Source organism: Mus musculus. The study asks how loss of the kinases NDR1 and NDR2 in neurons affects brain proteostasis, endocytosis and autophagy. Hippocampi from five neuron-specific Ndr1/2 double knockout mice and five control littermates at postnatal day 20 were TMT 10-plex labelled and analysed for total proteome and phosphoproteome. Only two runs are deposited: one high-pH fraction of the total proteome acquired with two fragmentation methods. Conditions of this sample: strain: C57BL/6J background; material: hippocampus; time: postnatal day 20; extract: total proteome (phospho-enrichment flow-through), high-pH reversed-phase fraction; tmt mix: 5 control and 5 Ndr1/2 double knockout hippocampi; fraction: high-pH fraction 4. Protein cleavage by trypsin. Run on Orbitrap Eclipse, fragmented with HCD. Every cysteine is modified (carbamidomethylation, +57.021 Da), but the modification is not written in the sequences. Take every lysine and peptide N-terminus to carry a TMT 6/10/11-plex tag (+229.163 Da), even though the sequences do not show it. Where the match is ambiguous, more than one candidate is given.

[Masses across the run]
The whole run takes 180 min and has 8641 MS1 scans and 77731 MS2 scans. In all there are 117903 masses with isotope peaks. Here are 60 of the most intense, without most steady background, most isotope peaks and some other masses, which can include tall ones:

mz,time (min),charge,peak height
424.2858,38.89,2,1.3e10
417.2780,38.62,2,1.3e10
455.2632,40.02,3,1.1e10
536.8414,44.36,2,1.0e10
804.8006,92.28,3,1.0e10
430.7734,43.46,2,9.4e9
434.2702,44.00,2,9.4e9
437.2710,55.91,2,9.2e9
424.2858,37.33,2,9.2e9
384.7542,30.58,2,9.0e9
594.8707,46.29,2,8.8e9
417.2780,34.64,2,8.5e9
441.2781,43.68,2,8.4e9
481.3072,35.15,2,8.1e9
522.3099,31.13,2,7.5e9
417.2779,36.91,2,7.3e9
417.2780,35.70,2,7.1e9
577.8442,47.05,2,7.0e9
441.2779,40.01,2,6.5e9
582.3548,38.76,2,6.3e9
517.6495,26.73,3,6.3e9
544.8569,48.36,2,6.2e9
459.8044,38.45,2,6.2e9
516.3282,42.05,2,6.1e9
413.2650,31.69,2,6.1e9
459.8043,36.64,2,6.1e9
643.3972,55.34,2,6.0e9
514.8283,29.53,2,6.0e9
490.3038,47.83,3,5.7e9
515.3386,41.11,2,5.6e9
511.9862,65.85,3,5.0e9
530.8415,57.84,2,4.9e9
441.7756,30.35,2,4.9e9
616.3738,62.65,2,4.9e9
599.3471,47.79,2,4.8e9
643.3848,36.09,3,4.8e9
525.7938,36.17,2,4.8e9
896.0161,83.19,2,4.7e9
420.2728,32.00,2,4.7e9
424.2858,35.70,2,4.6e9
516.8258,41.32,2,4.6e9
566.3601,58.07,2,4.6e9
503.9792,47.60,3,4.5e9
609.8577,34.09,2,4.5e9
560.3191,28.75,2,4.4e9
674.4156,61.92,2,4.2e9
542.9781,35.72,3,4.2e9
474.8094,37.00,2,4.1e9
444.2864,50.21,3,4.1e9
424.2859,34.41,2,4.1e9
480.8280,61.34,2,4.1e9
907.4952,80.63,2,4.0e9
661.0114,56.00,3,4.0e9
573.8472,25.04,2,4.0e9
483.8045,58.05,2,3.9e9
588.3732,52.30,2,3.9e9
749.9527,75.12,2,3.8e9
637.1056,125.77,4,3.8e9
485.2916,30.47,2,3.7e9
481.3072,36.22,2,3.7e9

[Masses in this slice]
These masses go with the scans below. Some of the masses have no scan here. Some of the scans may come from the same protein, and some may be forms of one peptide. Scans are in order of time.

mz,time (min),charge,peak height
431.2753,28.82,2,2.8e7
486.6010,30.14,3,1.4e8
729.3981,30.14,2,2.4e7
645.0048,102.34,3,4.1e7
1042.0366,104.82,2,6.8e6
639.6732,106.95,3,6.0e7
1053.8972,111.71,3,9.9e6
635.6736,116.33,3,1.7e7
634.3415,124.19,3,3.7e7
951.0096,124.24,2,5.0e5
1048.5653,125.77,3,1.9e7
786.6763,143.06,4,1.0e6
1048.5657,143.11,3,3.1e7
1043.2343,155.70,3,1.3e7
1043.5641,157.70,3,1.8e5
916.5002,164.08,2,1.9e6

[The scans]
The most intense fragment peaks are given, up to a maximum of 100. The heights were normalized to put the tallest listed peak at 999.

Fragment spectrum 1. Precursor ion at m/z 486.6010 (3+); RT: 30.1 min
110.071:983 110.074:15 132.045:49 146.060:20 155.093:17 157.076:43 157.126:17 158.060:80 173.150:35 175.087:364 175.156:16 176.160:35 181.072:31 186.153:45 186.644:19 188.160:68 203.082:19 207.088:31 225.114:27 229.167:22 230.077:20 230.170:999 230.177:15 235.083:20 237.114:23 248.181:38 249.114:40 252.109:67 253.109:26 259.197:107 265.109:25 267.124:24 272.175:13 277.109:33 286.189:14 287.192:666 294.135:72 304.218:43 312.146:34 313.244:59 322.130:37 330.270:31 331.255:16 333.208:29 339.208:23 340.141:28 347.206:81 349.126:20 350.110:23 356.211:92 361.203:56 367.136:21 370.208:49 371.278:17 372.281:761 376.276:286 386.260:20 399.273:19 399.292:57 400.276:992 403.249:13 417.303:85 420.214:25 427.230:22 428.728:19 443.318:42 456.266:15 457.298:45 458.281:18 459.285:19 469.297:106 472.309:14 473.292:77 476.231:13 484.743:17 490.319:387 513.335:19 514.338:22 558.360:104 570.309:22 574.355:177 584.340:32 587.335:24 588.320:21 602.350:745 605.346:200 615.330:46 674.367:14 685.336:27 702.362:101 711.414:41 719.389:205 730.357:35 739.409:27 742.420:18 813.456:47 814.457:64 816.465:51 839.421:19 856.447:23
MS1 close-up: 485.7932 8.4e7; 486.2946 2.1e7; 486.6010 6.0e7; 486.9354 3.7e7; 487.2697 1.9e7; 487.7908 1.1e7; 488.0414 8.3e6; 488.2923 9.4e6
Labelled peaks: 376.276: y1+; 490.319: y2+; 605.346: y3+; 719.389: y4+; 856.447: y5+; 428.728: y5++; 287.192: b1+; 400.276: b2+; 602.350: b3+; 739.409: b4+; 370.208: b4++; 427.230: b5++; 484.743: b6++; 472.309: y2-H2O+; 473.292: y2-NH3+; 587.335: y3-H2O+; 588.320: y3-NH3+; 702.362: y4-NH3+; 839.421: y5-NH3+; 420.214: y5-NH3++; 584.340: b3-H2O+; 361.203: b4-H2O++; 476.231: b6-NH3++; 259.197: a1+; 372.281: a2+; 574.355: a3+; 711.414: a4+; 230.077: internal ND; 252.109: internal HN; 312.146: internal W(ox)H-CO; 340.141: internal W(ox)H; 367.136: internal HND; 110.071: imm. H; 230.170: cleaved tag
Hits: {"GIW(ox)HNDNK": "90%"}
Protein: Creatine kinase B-type (Ckb, Q04447) (or a close relative)

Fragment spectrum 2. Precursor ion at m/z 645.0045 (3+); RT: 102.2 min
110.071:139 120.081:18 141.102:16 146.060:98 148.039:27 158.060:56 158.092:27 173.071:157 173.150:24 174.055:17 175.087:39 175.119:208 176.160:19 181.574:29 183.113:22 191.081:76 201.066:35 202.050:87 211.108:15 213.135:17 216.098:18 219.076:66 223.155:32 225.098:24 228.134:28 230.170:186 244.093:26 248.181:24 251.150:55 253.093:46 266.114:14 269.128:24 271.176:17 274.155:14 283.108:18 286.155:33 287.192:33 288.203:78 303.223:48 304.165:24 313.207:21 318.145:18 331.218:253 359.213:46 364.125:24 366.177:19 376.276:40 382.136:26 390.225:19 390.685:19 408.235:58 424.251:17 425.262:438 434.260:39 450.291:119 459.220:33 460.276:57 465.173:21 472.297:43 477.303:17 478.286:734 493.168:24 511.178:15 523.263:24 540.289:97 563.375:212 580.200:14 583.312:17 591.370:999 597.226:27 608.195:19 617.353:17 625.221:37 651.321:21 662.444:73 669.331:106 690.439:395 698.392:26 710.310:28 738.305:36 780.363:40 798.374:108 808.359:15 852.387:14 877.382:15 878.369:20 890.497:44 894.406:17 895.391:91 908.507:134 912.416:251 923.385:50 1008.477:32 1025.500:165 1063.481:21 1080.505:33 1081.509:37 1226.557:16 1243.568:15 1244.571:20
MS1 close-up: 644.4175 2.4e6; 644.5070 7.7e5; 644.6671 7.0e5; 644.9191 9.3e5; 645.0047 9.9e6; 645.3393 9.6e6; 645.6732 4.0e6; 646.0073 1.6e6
Labelled peaks: 175.119: y1+; 288.203: y2+; 425.262: y3+; 213.135: y3++; 540.289: y4+; 669.331: y5+; 798.374: y6+; 912.416: y7+; 1025.500: y8+; 1243.568: y9+; 331.218: b1+; 478.286: b2+; 591.370: b3+; 690.439: b4+; 908.507: b5+; 158.092: y1-NH3+; 271.176: y2-NH3+; 408.235: y3-NH3+; 523.263: y4-NH3+; 651.321: y5-H2O+; 780.363: y6-H2O+; 390.685: y6-H2O++; 894.406: y7-H2O+; 895.391: y7-NH3+; 1008.477: y8-NH3+; 460.276: b2-H2O+; 890.497: b5-H2O+; 303.223: a1+; 450.291: a2+; 563.375: a3+; 662.444: a4+; 216.098: internal NE-CO; 223.155: internal HL-CO; 225.098: internal DH-CO; 228.134: internal IN; 244.093: internal NE; 251.150: internal HL; 253.093: internal DH; 318.145: internal VW(diox); 364.125: internal EDH-H2O; 366.177: internal DHL; 382.136: internal EDH; 511.178: internal EEDH; 110.071: imm. H; 120.081: imm. F; 230.170: cleaved tag; 1244.571: y9+ iso1
Hits: {"TFLVW(diox)INEEDHLR": "90%"}
Protein: Creatine kinase B-type (Ckb, Q04447)

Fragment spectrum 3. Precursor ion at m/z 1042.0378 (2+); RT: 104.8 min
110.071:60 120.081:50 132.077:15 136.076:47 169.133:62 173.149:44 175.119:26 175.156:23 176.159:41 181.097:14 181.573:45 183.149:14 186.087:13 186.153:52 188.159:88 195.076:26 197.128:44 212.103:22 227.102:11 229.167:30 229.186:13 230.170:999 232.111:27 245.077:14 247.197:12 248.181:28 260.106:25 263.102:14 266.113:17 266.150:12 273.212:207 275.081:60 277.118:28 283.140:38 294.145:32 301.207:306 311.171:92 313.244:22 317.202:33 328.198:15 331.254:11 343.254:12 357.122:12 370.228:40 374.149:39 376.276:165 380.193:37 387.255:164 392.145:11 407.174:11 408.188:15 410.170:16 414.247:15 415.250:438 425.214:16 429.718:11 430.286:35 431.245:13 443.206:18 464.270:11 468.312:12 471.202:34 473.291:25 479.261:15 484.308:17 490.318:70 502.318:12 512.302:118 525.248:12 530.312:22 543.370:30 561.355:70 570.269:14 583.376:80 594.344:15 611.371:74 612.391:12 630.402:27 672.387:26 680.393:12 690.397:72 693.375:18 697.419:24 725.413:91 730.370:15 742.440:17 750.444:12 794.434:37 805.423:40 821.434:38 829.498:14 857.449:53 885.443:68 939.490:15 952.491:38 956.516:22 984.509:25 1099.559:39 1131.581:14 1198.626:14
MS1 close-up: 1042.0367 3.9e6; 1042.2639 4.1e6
Labelled peaks: 376.276: y1+; 490.318: y2+; 561.355: y3+; 690.397: y4+; 805.423: y5+; 952.491: y6+; 1099.559: y7+; 1198.626: y8+; 301.207: b1+; 415.250: b2+; 512.302: b3+; 611.371: b4+; 725.413: b5+; 885.443: b6+; 984.509: b7+; 1131.581: b8+; 473.291: y2-NH3+; 672.387: y4-H2O+; 594.344: b4-NH3+; 273.212: a1+; 387.255: a2+; 484.308: a3+; 583.376: a4+; 697.419: a5+; 857.449: a6+; 956.516: a7+; 169.133: internal PV-CO; 186.087: internal AN; 197.128: internal PV; 212.103: internal NP; 232.111: internal CV-CO; 245.077: internal DE; 260.106: internal CV; 263.102: internal FD; 275.081: internal NC; 311.171: internal NPV; 374.149: internal VNC; 392.145: internal FDE; 407.174: internal CVF; 410.170: internal FFD; 425.214: internal NPVN; 471.202: internal PVNC; 570.269: internal PVNCV; 120.081: imm. F; 230.170: cleaved tag
Hits: {"ANPVNCVFFDEANK": "99%"}
Protein: Regulator of MON1-CCZ1 complex (Rmc1, Q8VC42)

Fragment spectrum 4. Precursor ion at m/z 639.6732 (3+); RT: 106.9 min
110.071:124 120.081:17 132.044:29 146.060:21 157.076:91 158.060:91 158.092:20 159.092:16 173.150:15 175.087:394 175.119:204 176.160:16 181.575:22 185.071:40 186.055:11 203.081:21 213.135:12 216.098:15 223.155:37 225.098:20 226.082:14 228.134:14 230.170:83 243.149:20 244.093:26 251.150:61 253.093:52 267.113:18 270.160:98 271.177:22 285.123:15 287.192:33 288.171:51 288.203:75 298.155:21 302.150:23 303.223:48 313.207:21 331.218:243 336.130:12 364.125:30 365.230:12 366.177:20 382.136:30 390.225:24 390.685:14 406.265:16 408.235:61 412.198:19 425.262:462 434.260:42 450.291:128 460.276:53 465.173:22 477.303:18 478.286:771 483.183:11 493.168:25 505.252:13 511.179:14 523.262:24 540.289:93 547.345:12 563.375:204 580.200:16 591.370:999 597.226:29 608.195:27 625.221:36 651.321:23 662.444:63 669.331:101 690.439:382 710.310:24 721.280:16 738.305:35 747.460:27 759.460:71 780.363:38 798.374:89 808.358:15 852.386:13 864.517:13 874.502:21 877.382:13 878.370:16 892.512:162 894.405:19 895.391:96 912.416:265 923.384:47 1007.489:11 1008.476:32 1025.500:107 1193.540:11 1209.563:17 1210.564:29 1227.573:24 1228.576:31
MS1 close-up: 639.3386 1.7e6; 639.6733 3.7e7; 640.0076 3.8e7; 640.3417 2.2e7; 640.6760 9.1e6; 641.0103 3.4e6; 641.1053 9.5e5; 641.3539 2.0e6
Relative to scan 2, this peptide measures about 15.99 Da lighter. The peaks in common include scan 2's y2+, y3+, y3++, y4+, y5+, y6+, y7+ and y8+. Shifted by that mass: that scan's b5+ to 892.512, y9+ to 1227.573.
Labelled peaks: 175.119: y1+; 288.203: y2+; 425.262: y3+; 213.135: y3++; 540.289: y4+; 669.331: y5+; 798.374: y6+; 912.416: y7+; 1025.500: y8+; 1227.573: y9+; 331.218: b1+; 478.286: b2+; 591.370: b3+; 690.439: b4+; 892.512: b5+; 158.092: y1-NH3+; 271.177: y2-NH3+; 408.235: y3-NH3+; 523.262: y4-NH3+; 651.321: y5-H2O+; 780.363: y6-H2O+; 390.685: y6-H2O++; 894.405: y7-H2O+; 895.391: y7-NH3+; 1007.489: y8-H2O+; 1008.476: y8-NH3+; 1209.563: y9-H2O+; 460.276: b2-H2O+; 874.502: b5-H2O+; 303.223: a1+; 450.291: a2+; 563.375: a3+; 662.444: a4+; 864.517: a5+; 216.098: internal NE-CO; 223.155: internal HL-CO; 225.098: internal DH-CO; 226.082: internal NE-H2O; 228.134: internal IN; 244.093: internal NE; 251.150: internal HL; 253.093: internal DH; 302.150: internal VW(ox); 364.125: internal EDH-H2O; 366.177: internal DHL; 382.136: internal EDH; 511.179: internal EEDH; 110.071: imm. H; 120.081: imm. F; 159.092: imm. W; 230.170: cleaved tag; 1228.576: y9+ iso1
Hits: {"TFLVW(ox)INEEDHLR": "90%"}
Protein: Creatine kinase B-type (Ckb, Q04447)

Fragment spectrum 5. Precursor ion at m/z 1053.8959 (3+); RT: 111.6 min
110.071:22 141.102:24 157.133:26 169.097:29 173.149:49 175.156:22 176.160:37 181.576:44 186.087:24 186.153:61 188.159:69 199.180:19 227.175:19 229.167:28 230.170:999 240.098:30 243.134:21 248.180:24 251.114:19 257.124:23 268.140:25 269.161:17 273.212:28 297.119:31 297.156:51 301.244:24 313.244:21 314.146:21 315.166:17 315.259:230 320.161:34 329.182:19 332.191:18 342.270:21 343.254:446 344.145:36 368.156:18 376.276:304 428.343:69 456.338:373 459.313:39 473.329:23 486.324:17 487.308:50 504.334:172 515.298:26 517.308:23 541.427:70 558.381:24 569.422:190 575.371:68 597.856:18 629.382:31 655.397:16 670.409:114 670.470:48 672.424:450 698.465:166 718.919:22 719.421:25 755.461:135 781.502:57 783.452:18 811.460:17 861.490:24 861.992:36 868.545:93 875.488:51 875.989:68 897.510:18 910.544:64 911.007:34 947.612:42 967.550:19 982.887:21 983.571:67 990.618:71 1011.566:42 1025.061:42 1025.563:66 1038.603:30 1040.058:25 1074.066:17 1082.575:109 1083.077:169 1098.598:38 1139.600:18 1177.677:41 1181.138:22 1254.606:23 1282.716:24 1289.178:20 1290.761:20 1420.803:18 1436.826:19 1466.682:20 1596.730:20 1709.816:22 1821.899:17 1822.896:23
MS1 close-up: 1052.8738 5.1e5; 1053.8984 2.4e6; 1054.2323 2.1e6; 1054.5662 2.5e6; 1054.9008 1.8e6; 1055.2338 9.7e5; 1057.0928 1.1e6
Labelled peaks: 376.276: y1+; 504.334: y2+; 575.371: y3+; 672.424: y4+; 343.254: b1+; 456.338: b2+; 569.422: b3+; 698.465: b4+; 486.324: y2-H2O+; 487.308: y2-NH3+; 655.397: y4-NH3+; 755.461: y5-CH4SO+; 868.545: y6-CH4SO+; 983.571: y7-CH4SO+; 1098.598: y8-CH4SO+; 1282.716: y10-CH4SO+; 781.502: b5-CH4SO+; 910.544: b6-CH4SO+; 1038.603: b7-CH4SO+; 1436.826: b10-CH4SO+; 315.259: a1+; 428.343: a2+; 541.427: a3+; 670.470: a4+; 257.124: internal GQA; 297.156: internal PAQ; 314.146: internal QGQ; 344.145: internal IDD; 230.170: cleaved tag
Hits: {"LLIEM(ox)EQRLEQGQAIDDLM(ox)PAQK": "90%"}
Protein: Creatine kinase B-type (Ckb, Q04447)

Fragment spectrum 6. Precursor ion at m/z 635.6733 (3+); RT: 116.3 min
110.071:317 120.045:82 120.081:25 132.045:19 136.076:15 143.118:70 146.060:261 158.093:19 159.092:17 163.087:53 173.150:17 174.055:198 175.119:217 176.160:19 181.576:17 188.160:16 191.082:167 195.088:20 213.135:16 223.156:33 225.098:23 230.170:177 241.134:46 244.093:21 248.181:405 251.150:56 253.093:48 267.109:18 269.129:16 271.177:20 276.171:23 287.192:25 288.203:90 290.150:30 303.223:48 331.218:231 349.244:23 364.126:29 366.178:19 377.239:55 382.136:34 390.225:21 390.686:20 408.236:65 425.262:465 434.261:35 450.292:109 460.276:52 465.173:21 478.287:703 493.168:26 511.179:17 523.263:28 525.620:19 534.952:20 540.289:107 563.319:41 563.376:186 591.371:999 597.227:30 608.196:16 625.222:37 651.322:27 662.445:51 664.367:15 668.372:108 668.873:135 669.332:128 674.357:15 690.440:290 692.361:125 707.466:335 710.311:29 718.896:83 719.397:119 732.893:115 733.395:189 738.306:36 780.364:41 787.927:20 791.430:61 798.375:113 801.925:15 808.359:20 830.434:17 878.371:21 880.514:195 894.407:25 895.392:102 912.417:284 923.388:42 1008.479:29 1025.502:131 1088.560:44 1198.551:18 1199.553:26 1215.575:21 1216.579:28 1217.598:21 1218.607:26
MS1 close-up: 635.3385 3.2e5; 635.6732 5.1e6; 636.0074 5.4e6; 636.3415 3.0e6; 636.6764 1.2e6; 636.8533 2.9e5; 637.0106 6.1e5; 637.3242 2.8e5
Compared with scan 4, the neutral mass is about 12.00 Da lighter. The peaks in common include that scan's y2+, y3+, y3++, y4+, y5+, y6+, y7+ and y8+. Shifted by that mass: scan 4's b5+ to 880.514, y9+ to 1215.575.
Labelled peaks: 175.119: y1+; 288.203: y2+; 425.262: y3+; 213.135: y3++; 540.289: y4+; 669.332: y5+; 798.375: y6+; 912.417: y7+; 1025.502: y8+; 1215.575: y9+; 331.218: b1+; 478.287: b2+; 591.371: b3+; 690.440: b4+; 880.514: b5+; 158.093: y1-NH3+; 271.177: y2-NH3+; 408.236: y3-NH3+; 523.263: y4-NH3+; 651.322: y5-H2O+; 780.364: y6-H2O+; 390.686: y6-H2O++; 894.407: y7-H2O+; 895.392: y7-NH3+; 1008.479: y8-NH3+; 1198.551: y9-NH3+; 460.276: b2-H2O+; 303.223: a1+; 450.292: a2+; 563.376: a3+; 662.445: a4+; 223.156: internal HL-CO; 225.098: internal DH-CO; 244.093: internal NE; 251.150: internal HL; 253.093: internal DH; 290.150: internal VW(kyn); 364.126: internal EDH-H2O; 366.178: internal DHL; 382.136: internal EDH; 511.179: internal EEDH; 110.071: imm. H; 120.081: imm. F; 159.092: imm. W; 230.170: cleaved tag; 1199.553: y9-NH3+ iso1; 1216.579: y9+ iso1
Hits: {"TFLVW(kyn)INEEDHLR": "90%"}
Protein: Creatine kinase B-type (Ckb, Q04447)

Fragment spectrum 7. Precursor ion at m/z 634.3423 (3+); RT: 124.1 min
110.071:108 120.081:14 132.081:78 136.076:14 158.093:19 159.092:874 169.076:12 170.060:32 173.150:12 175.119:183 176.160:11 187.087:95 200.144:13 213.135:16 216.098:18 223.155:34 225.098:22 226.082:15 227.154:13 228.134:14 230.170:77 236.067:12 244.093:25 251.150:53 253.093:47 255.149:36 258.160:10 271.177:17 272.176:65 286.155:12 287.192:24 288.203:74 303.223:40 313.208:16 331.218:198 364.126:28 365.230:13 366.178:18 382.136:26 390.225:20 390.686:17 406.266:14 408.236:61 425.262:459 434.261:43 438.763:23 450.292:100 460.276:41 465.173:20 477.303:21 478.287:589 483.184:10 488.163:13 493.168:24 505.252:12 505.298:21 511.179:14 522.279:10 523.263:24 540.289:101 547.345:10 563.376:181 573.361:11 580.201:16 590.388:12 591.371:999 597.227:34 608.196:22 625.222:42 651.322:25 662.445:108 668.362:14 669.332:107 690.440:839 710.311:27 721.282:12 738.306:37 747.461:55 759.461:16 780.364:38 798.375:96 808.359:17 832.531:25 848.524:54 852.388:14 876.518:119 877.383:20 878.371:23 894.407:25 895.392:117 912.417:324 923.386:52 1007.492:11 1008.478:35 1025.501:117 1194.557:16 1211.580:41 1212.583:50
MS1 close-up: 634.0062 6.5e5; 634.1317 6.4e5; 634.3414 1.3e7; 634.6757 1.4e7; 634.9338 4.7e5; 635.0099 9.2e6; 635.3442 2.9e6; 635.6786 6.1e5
Against scan 6, the neutral mass is about 3.99 Da lighter. The peaks in common include that scan's y2+, y3+, y3++, y4+, y5+, y6+, y7+ and y8+. Shifted by that mass: that scan's b5+ to 876.518, y9+ to 1211.580.
Labelled peaks: 175.119: y1+; 288.203: y2+; 425.262: y3+; 213.135: y3++; 540.289: y4+; 669.332: y5+; 798.375: y6+; 912.417: y7+; 1025.501: y8+; 1211.580: y9+; 331.218: b1+; 478.287: b2+; 591.371: b3+; 690.440: b4+; 876.518: b5+; 158.093: y1-NH3+; 271.177: y2-NH3+; 408.236: y3-NH3+; 522.279: y4-H2O+; 523.263: y4-NH3+; 651.322: y5-H2O+; 780.364: y6-H2O+; 390.686: y6-H2O++; 894.407: y7-H2O+; 895.392: y7-NH3+; 1007.492: y8-H2O+; 1008.478: y8-NH3+; 1194.557: y9-NH3+; 460.276: b2-H2O+; 573.361: b3-H2O+; 303.223: a1+; 450.292: a2+; 563.376: a3+; 662.445: a4+; 848.524: a5+; 216.098: internal NE-CO; 223.155: internal HL-CO; 225.098: internal DH-CO; 226.082: internal NE-H2O; 228.134: internal IN; 244.093: internal NE; 251.150: internal HL; 253.093: internal DH; 258.160: internal VW-CO; 286.155: internal VW; 364.126: internal EDH-H2O; 366.178: internal DHL; 382.136: internal EDH; 488.163: internal NEED; 511.179: internal EEDH; 110.071: imm. H; 120.081: imm. F; 159.092: imm. W; 230.170: cleaved tag; 1212.583: y9+ iso1
Hits: {"TFLVWINEEDHLR": "99%"}
Protein: Creatine kinase B-type (Ckb, Q04447)

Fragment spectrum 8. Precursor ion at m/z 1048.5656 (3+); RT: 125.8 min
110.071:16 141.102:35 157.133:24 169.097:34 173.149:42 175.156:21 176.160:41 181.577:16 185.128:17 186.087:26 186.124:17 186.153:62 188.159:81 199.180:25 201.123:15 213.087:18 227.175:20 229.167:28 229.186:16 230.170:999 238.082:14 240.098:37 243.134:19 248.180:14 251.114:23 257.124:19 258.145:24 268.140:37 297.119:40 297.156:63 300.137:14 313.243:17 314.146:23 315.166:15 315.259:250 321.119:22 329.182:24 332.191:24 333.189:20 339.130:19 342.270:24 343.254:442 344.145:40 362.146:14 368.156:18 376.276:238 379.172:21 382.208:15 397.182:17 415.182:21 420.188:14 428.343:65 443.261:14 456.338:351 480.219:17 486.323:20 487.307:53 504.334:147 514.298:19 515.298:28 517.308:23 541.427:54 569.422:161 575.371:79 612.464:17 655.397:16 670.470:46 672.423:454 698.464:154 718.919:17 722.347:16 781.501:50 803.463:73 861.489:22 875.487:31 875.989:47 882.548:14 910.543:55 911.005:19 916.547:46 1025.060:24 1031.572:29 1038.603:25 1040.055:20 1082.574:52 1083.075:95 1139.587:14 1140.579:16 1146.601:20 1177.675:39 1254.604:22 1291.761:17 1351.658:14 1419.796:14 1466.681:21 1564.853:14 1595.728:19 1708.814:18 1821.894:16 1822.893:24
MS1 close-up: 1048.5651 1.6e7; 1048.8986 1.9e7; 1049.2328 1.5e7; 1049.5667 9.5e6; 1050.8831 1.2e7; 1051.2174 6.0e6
Compared with scan 5, this peptide measures about 15.99 Da lighter. Recurring here: scan 5's b1+, b2+, b3+, b4+, y1+, y2+, y3+ and y4+.
Labelled peaks: 376.276: y1+; 504.334: y2+; 575.371: y3+; 672.423: y4+; 803.463: y5+; 916.547: y6+; 1031.572: y7+; 1146.601: y8+; 343.254: b1+; 456.338: b2+; 569.422: b3+; 698.464: b4+; 486.323: y2-H2O+; 487.307: y2-NH3+; 655.397: y4-NH3+; 781.501: b5-CH4SO+; 910.543: b6-CH4SO+; 1038.603: b7-CH4SO+; 315.259: a1+; 428.343: a2+; 541.427: a3+; 670.470: a4+; 141.102: internal PA-CO; 157.133: internal AI-CO; 169.097: internal PA; 185.128: internal AI; 186.087: internal QG; 199.180: internal LI-CO; 227.175: internal LI; 243.134: internal IE; 257.124: internal GQA; 297.156: internal PAQ; 300.137: internal MPA; 314.146: internal QGQ; 344.145: internal IDD; 415.182: internal AIDD; 230.170: cleaved tag
Hits: {"LLIEM(ox)EQRLEQGQAIDDLMPAQK": "99%"}
Protein: Creatine kinase B-type (Ckb, Q04447)

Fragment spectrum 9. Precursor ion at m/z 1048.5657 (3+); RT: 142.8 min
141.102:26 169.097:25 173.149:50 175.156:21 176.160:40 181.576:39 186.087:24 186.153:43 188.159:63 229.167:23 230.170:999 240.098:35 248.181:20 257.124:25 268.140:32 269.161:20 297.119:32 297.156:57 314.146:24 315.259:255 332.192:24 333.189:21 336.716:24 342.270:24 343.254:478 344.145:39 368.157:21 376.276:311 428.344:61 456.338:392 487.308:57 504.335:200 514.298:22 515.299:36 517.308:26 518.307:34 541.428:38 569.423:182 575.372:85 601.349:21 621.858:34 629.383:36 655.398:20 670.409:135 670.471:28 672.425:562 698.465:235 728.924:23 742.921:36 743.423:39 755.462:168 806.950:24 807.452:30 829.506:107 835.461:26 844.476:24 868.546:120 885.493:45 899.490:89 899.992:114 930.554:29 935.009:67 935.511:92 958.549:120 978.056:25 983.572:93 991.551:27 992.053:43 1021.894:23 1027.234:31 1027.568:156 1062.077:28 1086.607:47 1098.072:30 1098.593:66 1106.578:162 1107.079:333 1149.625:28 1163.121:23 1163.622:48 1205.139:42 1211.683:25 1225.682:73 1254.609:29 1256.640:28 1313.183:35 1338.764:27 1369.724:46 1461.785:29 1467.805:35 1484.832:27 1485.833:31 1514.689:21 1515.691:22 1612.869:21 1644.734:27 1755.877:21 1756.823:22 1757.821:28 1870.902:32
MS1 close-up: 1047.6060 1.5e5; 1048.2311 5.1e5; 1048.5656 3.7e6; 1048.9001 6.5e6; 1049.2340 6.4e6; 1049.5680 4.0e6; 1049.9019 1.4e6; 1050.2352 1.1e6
The same precursor as scan 8, but 17 min later. A modification may sit on another residue here, which would move the fragments between the two sites. Shared peaks include scan 8's b1+, b2+, b3+, b4+, y1+, y2+, y3+ and y4+.
Labelled peaks: 376.276: y1+; 504.335: y2+; 575.372: y3+; 672.425: y4+; 336.716: y4++; 343.254: b1+; 456.338: b2+; 569.423: b3+; 698.465: b4+; 829.506: b5+; 958.549: b6+; 1086.607: b7+; 621.858: b8++; 1484.832: b10+; 742.921: b10++; 806.950: b11++; 835.461: b12++; 899.490: b13++; 935.009: b14++; 991.551: b15++; 1106.578: b17++; 1163.121: b18++; 487.308: y2-NH3+; 655.398: y4-NH3+; 755.462: y5-CH4SO+; 868.546: y6-CH4SO+; 983.572: y7-CH4SO+; 1098.593: y8-CH4SO+; 1211.683: y9-CH4SO+; 1225.682: b8-NH3+; 1338.764: b9-NH3+; 1467.805: b10-NH3+; 1098.072: b17-NH3++; 315.259: a1+; 428.344: a2+; 541.428: a3+; 670.471: a4+; 930.554: a6+; 1027.234: prec-CH4SO+++; 141.102: internal PA-CO; 169.097: internal PA; 186.087: internal QG; 257.124: internal GQA; 297.156: internal PAQ; 314.146: internal QGQ; 344.145: internal IDD; 230.170: cleaved tag; 743.423: b10++ iso1; 807.452: b11++ iso1; 899.992: b13++ iso1; 935.511: b14++ iso1; 992.053: b15++ iso1; 1107.079: b17++ iso1; 1163.622: b18++ iso1; 1485.833: b10+ iso1
Hits: {"LLIEMEQRLEQGQAIDDLM(ox)PAQK": "99%"}
Protein: Creatine kinase B-type (Ckb, Q04447)

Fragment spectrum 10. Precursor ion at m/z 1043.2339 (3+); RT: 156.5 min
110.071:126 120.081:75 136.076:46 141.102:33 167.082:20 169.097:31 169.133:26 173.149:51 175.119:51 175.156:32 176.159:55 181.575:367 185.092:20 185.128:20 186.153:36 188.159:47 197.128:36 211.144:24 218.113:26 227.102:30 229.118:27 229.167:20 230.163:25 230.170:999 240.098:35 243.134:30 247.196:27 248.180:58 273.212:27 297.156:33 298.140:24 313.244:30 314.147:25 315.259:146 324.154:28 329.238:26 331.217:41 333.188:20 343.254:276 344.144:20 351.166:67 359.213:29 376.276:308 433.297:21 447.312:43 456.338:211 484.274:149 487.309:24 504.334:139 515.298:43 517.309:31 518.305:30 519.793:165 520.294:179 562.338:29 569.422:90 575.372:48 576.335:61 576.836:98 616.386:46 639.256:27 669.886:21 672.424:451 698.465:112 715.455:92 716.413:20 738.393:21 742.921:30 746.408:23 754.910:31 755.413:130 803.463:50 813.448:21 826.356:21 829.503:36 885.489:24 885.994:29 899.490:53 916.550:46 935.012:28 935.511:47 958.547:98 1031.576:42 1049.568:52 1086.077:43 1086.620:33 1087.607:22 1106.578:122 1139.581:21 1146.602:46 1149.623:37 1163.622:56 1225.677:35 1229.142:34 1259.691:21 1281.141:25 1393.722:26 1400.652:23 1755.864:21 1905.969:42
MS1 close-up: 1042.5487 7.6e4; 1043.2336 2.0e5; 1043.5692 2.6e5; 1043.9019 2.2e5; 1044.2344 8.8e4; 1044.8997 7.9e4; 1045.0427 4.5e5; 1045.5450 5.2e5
Against scan 8, this peptide measures about 16.00 Da lighter. The peaks in common include that scan's y1+, y2+, y3+, y4+, y5+, y6+, y7+ and y8+.
Labelled peaks: 376.276: y1+; 504.334: y2+; 575.372: y3+; 672.424: y4+; 803.463: y5+; 916.550: y6+; 1031.576: y7+; 1146.602: y8+; 1259.691: y9+; 343.254: b1+; 456.338: b2+; 569.422: b3+; 698.465: b4+; 829.503: b5+; 958.547: b6+; 742.921: b10++; 899.490: b13++; 935.012: b14++; 1106.578: b17++; 487.309: y2-NH3+; 1755.864: y14-NH3+; 1225.677: b8-NH3+; 669.886: b9-NH3++; 315.259: a1+; 297.156: internal PAQ; 314.147: internal QGQ; 344.144: internal IDD; 230.170: cleaved tag; 935.511: b14++ iso1
Hits: {"LLIEMEQRLEQGQAIDDLMPAQK": "99%"}
Protein: Creatine kinase B-type (Ckb, Q04447)

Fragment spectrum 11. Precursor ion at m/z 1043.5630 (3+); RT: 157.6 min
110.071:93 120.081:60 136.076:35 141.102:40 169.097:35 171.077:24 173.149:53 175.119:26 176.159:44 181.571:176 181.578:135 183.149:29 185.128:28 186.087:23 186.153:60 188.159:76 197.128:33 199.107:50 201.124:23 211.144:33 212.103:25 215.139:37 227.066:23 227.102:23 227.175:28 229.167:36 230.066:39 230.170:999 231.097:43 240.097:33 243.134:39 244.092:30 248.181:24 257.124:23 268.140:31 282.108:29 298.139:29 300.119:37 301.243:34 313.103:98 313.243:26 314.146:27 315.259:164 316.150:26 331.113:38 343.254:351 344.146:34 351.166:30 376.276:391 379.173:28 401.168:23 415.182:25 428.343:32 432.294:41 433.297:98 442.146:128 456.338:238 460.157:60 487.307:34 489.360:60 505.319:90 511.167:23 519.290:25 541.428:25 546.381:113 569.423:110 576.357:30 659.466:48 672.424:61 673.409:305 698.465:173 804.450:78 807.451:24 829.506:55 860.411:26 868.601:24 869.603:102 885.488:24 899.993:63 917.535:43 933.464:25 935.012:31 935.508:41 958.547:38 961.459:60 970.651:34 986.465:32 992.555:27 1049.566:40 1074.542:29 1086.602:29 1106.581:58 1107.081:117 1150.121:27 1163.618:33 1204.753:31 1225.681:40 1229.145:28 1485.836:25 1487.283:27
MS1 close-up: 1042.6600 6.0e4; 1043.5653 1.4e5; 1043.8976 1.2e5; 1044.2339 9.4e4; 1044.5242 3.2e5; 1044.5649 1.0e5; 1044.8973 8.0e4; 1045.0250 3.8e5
Relative to scan 10, the neutral mass is about 0.99 Da heavier. Recurring here: that scan's b2+, b3+, b4+, b5+, b6+, b14++, b17++ and y1+. Moved by the same mass: scan 10's y2+ to 505.319, y3+ to 576.357, y4+ to 673.409, y5+ to 804.450, y6+ to 917.535.
Labelled peaks: 376.276: y1+; 505.319: y2+; 576.357: y3+; 673.409: y4+; 804.450: y5+; 917.535: y6+; 343.254: b1+; 456.338: b2+; 569.423: b3+; 698.465: b4+; 829.506: b5+; 958.547: b6+; 1086.602: b7+; 935.012: b14++; 1106.581: b17++; 487.307: y2-H2O+; 1225.681: b8-NH3+; 315.259: a1+; 428.343: a2+; 541.428: a3+; 257.124: internal GQA; 298.139: internal PAQ(deam); 314.146: internal QGQ; 344.146: internal IDD; 415.182: internal AIDD; 230.170: cleaved tag; 935.508: b14++ iso1; 1107.081: b17++ iso1
Hits: {"LLIEMEQRLEQGQAIDDLMPAQ(deam)K": "90%"}
Protein: Creatine kinase B-type (Ckb, Q04447)

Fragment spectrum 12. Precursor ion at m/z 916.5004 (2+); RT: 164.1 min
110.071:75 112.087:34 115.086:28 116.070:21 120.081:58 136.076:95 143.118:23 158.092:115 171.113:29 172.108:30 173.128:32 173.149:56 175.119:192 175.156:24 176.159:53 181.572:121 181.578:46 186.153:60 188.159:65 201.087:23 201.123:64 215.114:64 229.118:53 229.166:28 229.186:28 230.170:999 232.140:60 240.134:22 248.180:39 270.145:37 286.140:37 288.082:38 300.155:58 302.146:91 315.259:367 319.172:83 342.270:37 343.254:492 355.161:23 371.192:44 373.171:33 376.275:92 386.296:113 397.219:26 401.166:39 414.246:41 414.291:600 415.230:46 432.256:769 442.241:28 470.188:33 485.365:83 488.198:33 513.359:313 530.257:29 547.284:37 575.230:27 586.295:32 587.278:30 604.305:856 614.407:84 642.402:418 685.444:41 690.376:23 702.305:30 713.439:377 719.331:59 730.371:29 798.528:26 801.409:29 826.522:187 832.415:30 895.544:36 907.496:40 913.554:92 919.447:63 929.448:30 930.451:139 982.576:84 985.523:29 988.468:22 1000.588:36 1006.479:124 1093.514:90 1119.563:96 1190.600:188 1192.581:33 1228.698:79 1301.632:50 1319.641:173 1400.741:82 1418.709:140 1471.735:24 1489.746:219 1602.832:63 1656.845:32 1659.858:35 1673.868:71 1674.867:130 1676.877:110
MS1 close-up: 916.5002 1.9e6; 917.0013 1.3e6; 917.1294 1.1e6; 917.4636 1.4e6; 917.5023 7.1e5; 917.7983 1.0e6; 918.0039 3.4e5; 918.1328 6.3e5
Labelled peaks: 175.119: y1+; 232.140: y2+; 319.172: y3+; 432.256: y4+; 547.284: y5+; 604.305: y6+; 719.331: y7+; 832.415: y8+; 919.447: y9+; 1006.479: y10+; 1119.563: y11+; 1190.600: y12+; 1319.641: y13+; 1418.709: y14+; 1489.746: y15+; 343.254: b1+; 414.291: b2+; 513.359: b3+; 642.402: b4+; 713.439: b5+; 826.522: b6+; 913.554: b7+; 1000.588: b8+; 1228.698: b10+; 1400.741: b12+; 158.092: y1-NH3+; 215.114: y2-NH3+; 302.146: y3-NH3+; 414.246: y4-H2O+; 415.230: y4-NH3+; 530.257: y5-NH3+; 586.295: y6-H2O+; 587.278: y6-NH3+; 702.305: y7-NH3+; 988.468: y10-H2O+; 1301.632: y13-H2O+; 1471.735: y15-H2O+; 895.544: b7-H2O+; 982.576: b8-H2O+; 315.259: a1+; 386.296: a2+; 485.365: a3+; 614.407: a4+; 685.444: a5+; 798.528: a6+; 907.496: prec-H2O++; 143.118: internal AV-CO; 171.113: internal AV; 173.128: internal LS-CO; 201.087: internal EA; 201.123: internal LS; 229.118: internal VE; 286.140: internal LDG; 288.082: internal DGD; 300.155: internal AVE; 371.192: internal AVEA; 373.171: internal SLDG; 401.166: internal LDGD; 112.087: imm. R-NH3; 230.170: cleaved tag
Hits: {"LAVEALSSLDGDLSGR": "99%"}
Protein: Creatine kinase B-type (Ckb, Q04447)

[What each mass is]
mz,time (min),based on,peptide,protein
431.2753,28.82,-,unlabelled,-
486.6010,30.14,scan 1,GIW(ox)HNDNK,Ckb (or a close relative)
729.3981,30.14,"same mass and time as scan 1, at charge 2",GIW(ox)HNDNK,Ckb (or a close relative)
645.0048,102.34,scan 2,TFLVW(diox)INEEDHLR,Ckb
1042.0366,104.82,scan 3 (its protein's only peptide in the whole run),ANPVNCVFFDEANK,Rmc1 (rests on one peptide)
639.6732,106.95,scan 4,TFLVW(ox)INEEDHLR,Ckb
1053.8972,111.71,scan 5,LLIEM(ox)EQRLEQGQAIDDLM(ox)PAQK,Ckb
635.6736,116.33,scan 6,TFLVW(kyn)INEEDHLR,Ckb
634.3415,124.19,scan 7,TFLVWINEEDHLR,Ckb
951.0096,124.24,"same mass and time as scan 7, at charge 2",TFLVWINEEDHLR,Ckb
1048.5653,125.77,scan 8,LLIEM(ox)EQRLEQGQAIDDLMPAQK,Ckb
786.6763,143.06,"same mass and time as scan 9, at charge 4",LLIEMEQRLEQGQAIDDLM(ox)PAQK,Ckb
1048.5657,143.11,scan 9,LLIEMEQRLEQGQAIDDLM(ox)PAQK,Ckb
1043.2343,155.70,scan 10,LLIEMEQRLEQGQAIDDLMPAQK,Ckb
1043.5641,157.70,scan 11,LLIEMEQRLEQGQAIDDLMPAQ(deam)K,Ckb
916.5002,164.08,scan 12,LAVEALSSLDGDLSGR,Ckb

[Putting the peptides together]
- Scans 1, 2, 4, 5, 6, 7, 8, 9, 10, 11 and 12: 4 peptides of Creatine kinase B-type (Ckb, Q04447). These scans cover residues 157-172, 216-236 and 359-381 of its 381 residues. 1 of the peptides could also come from a close relative.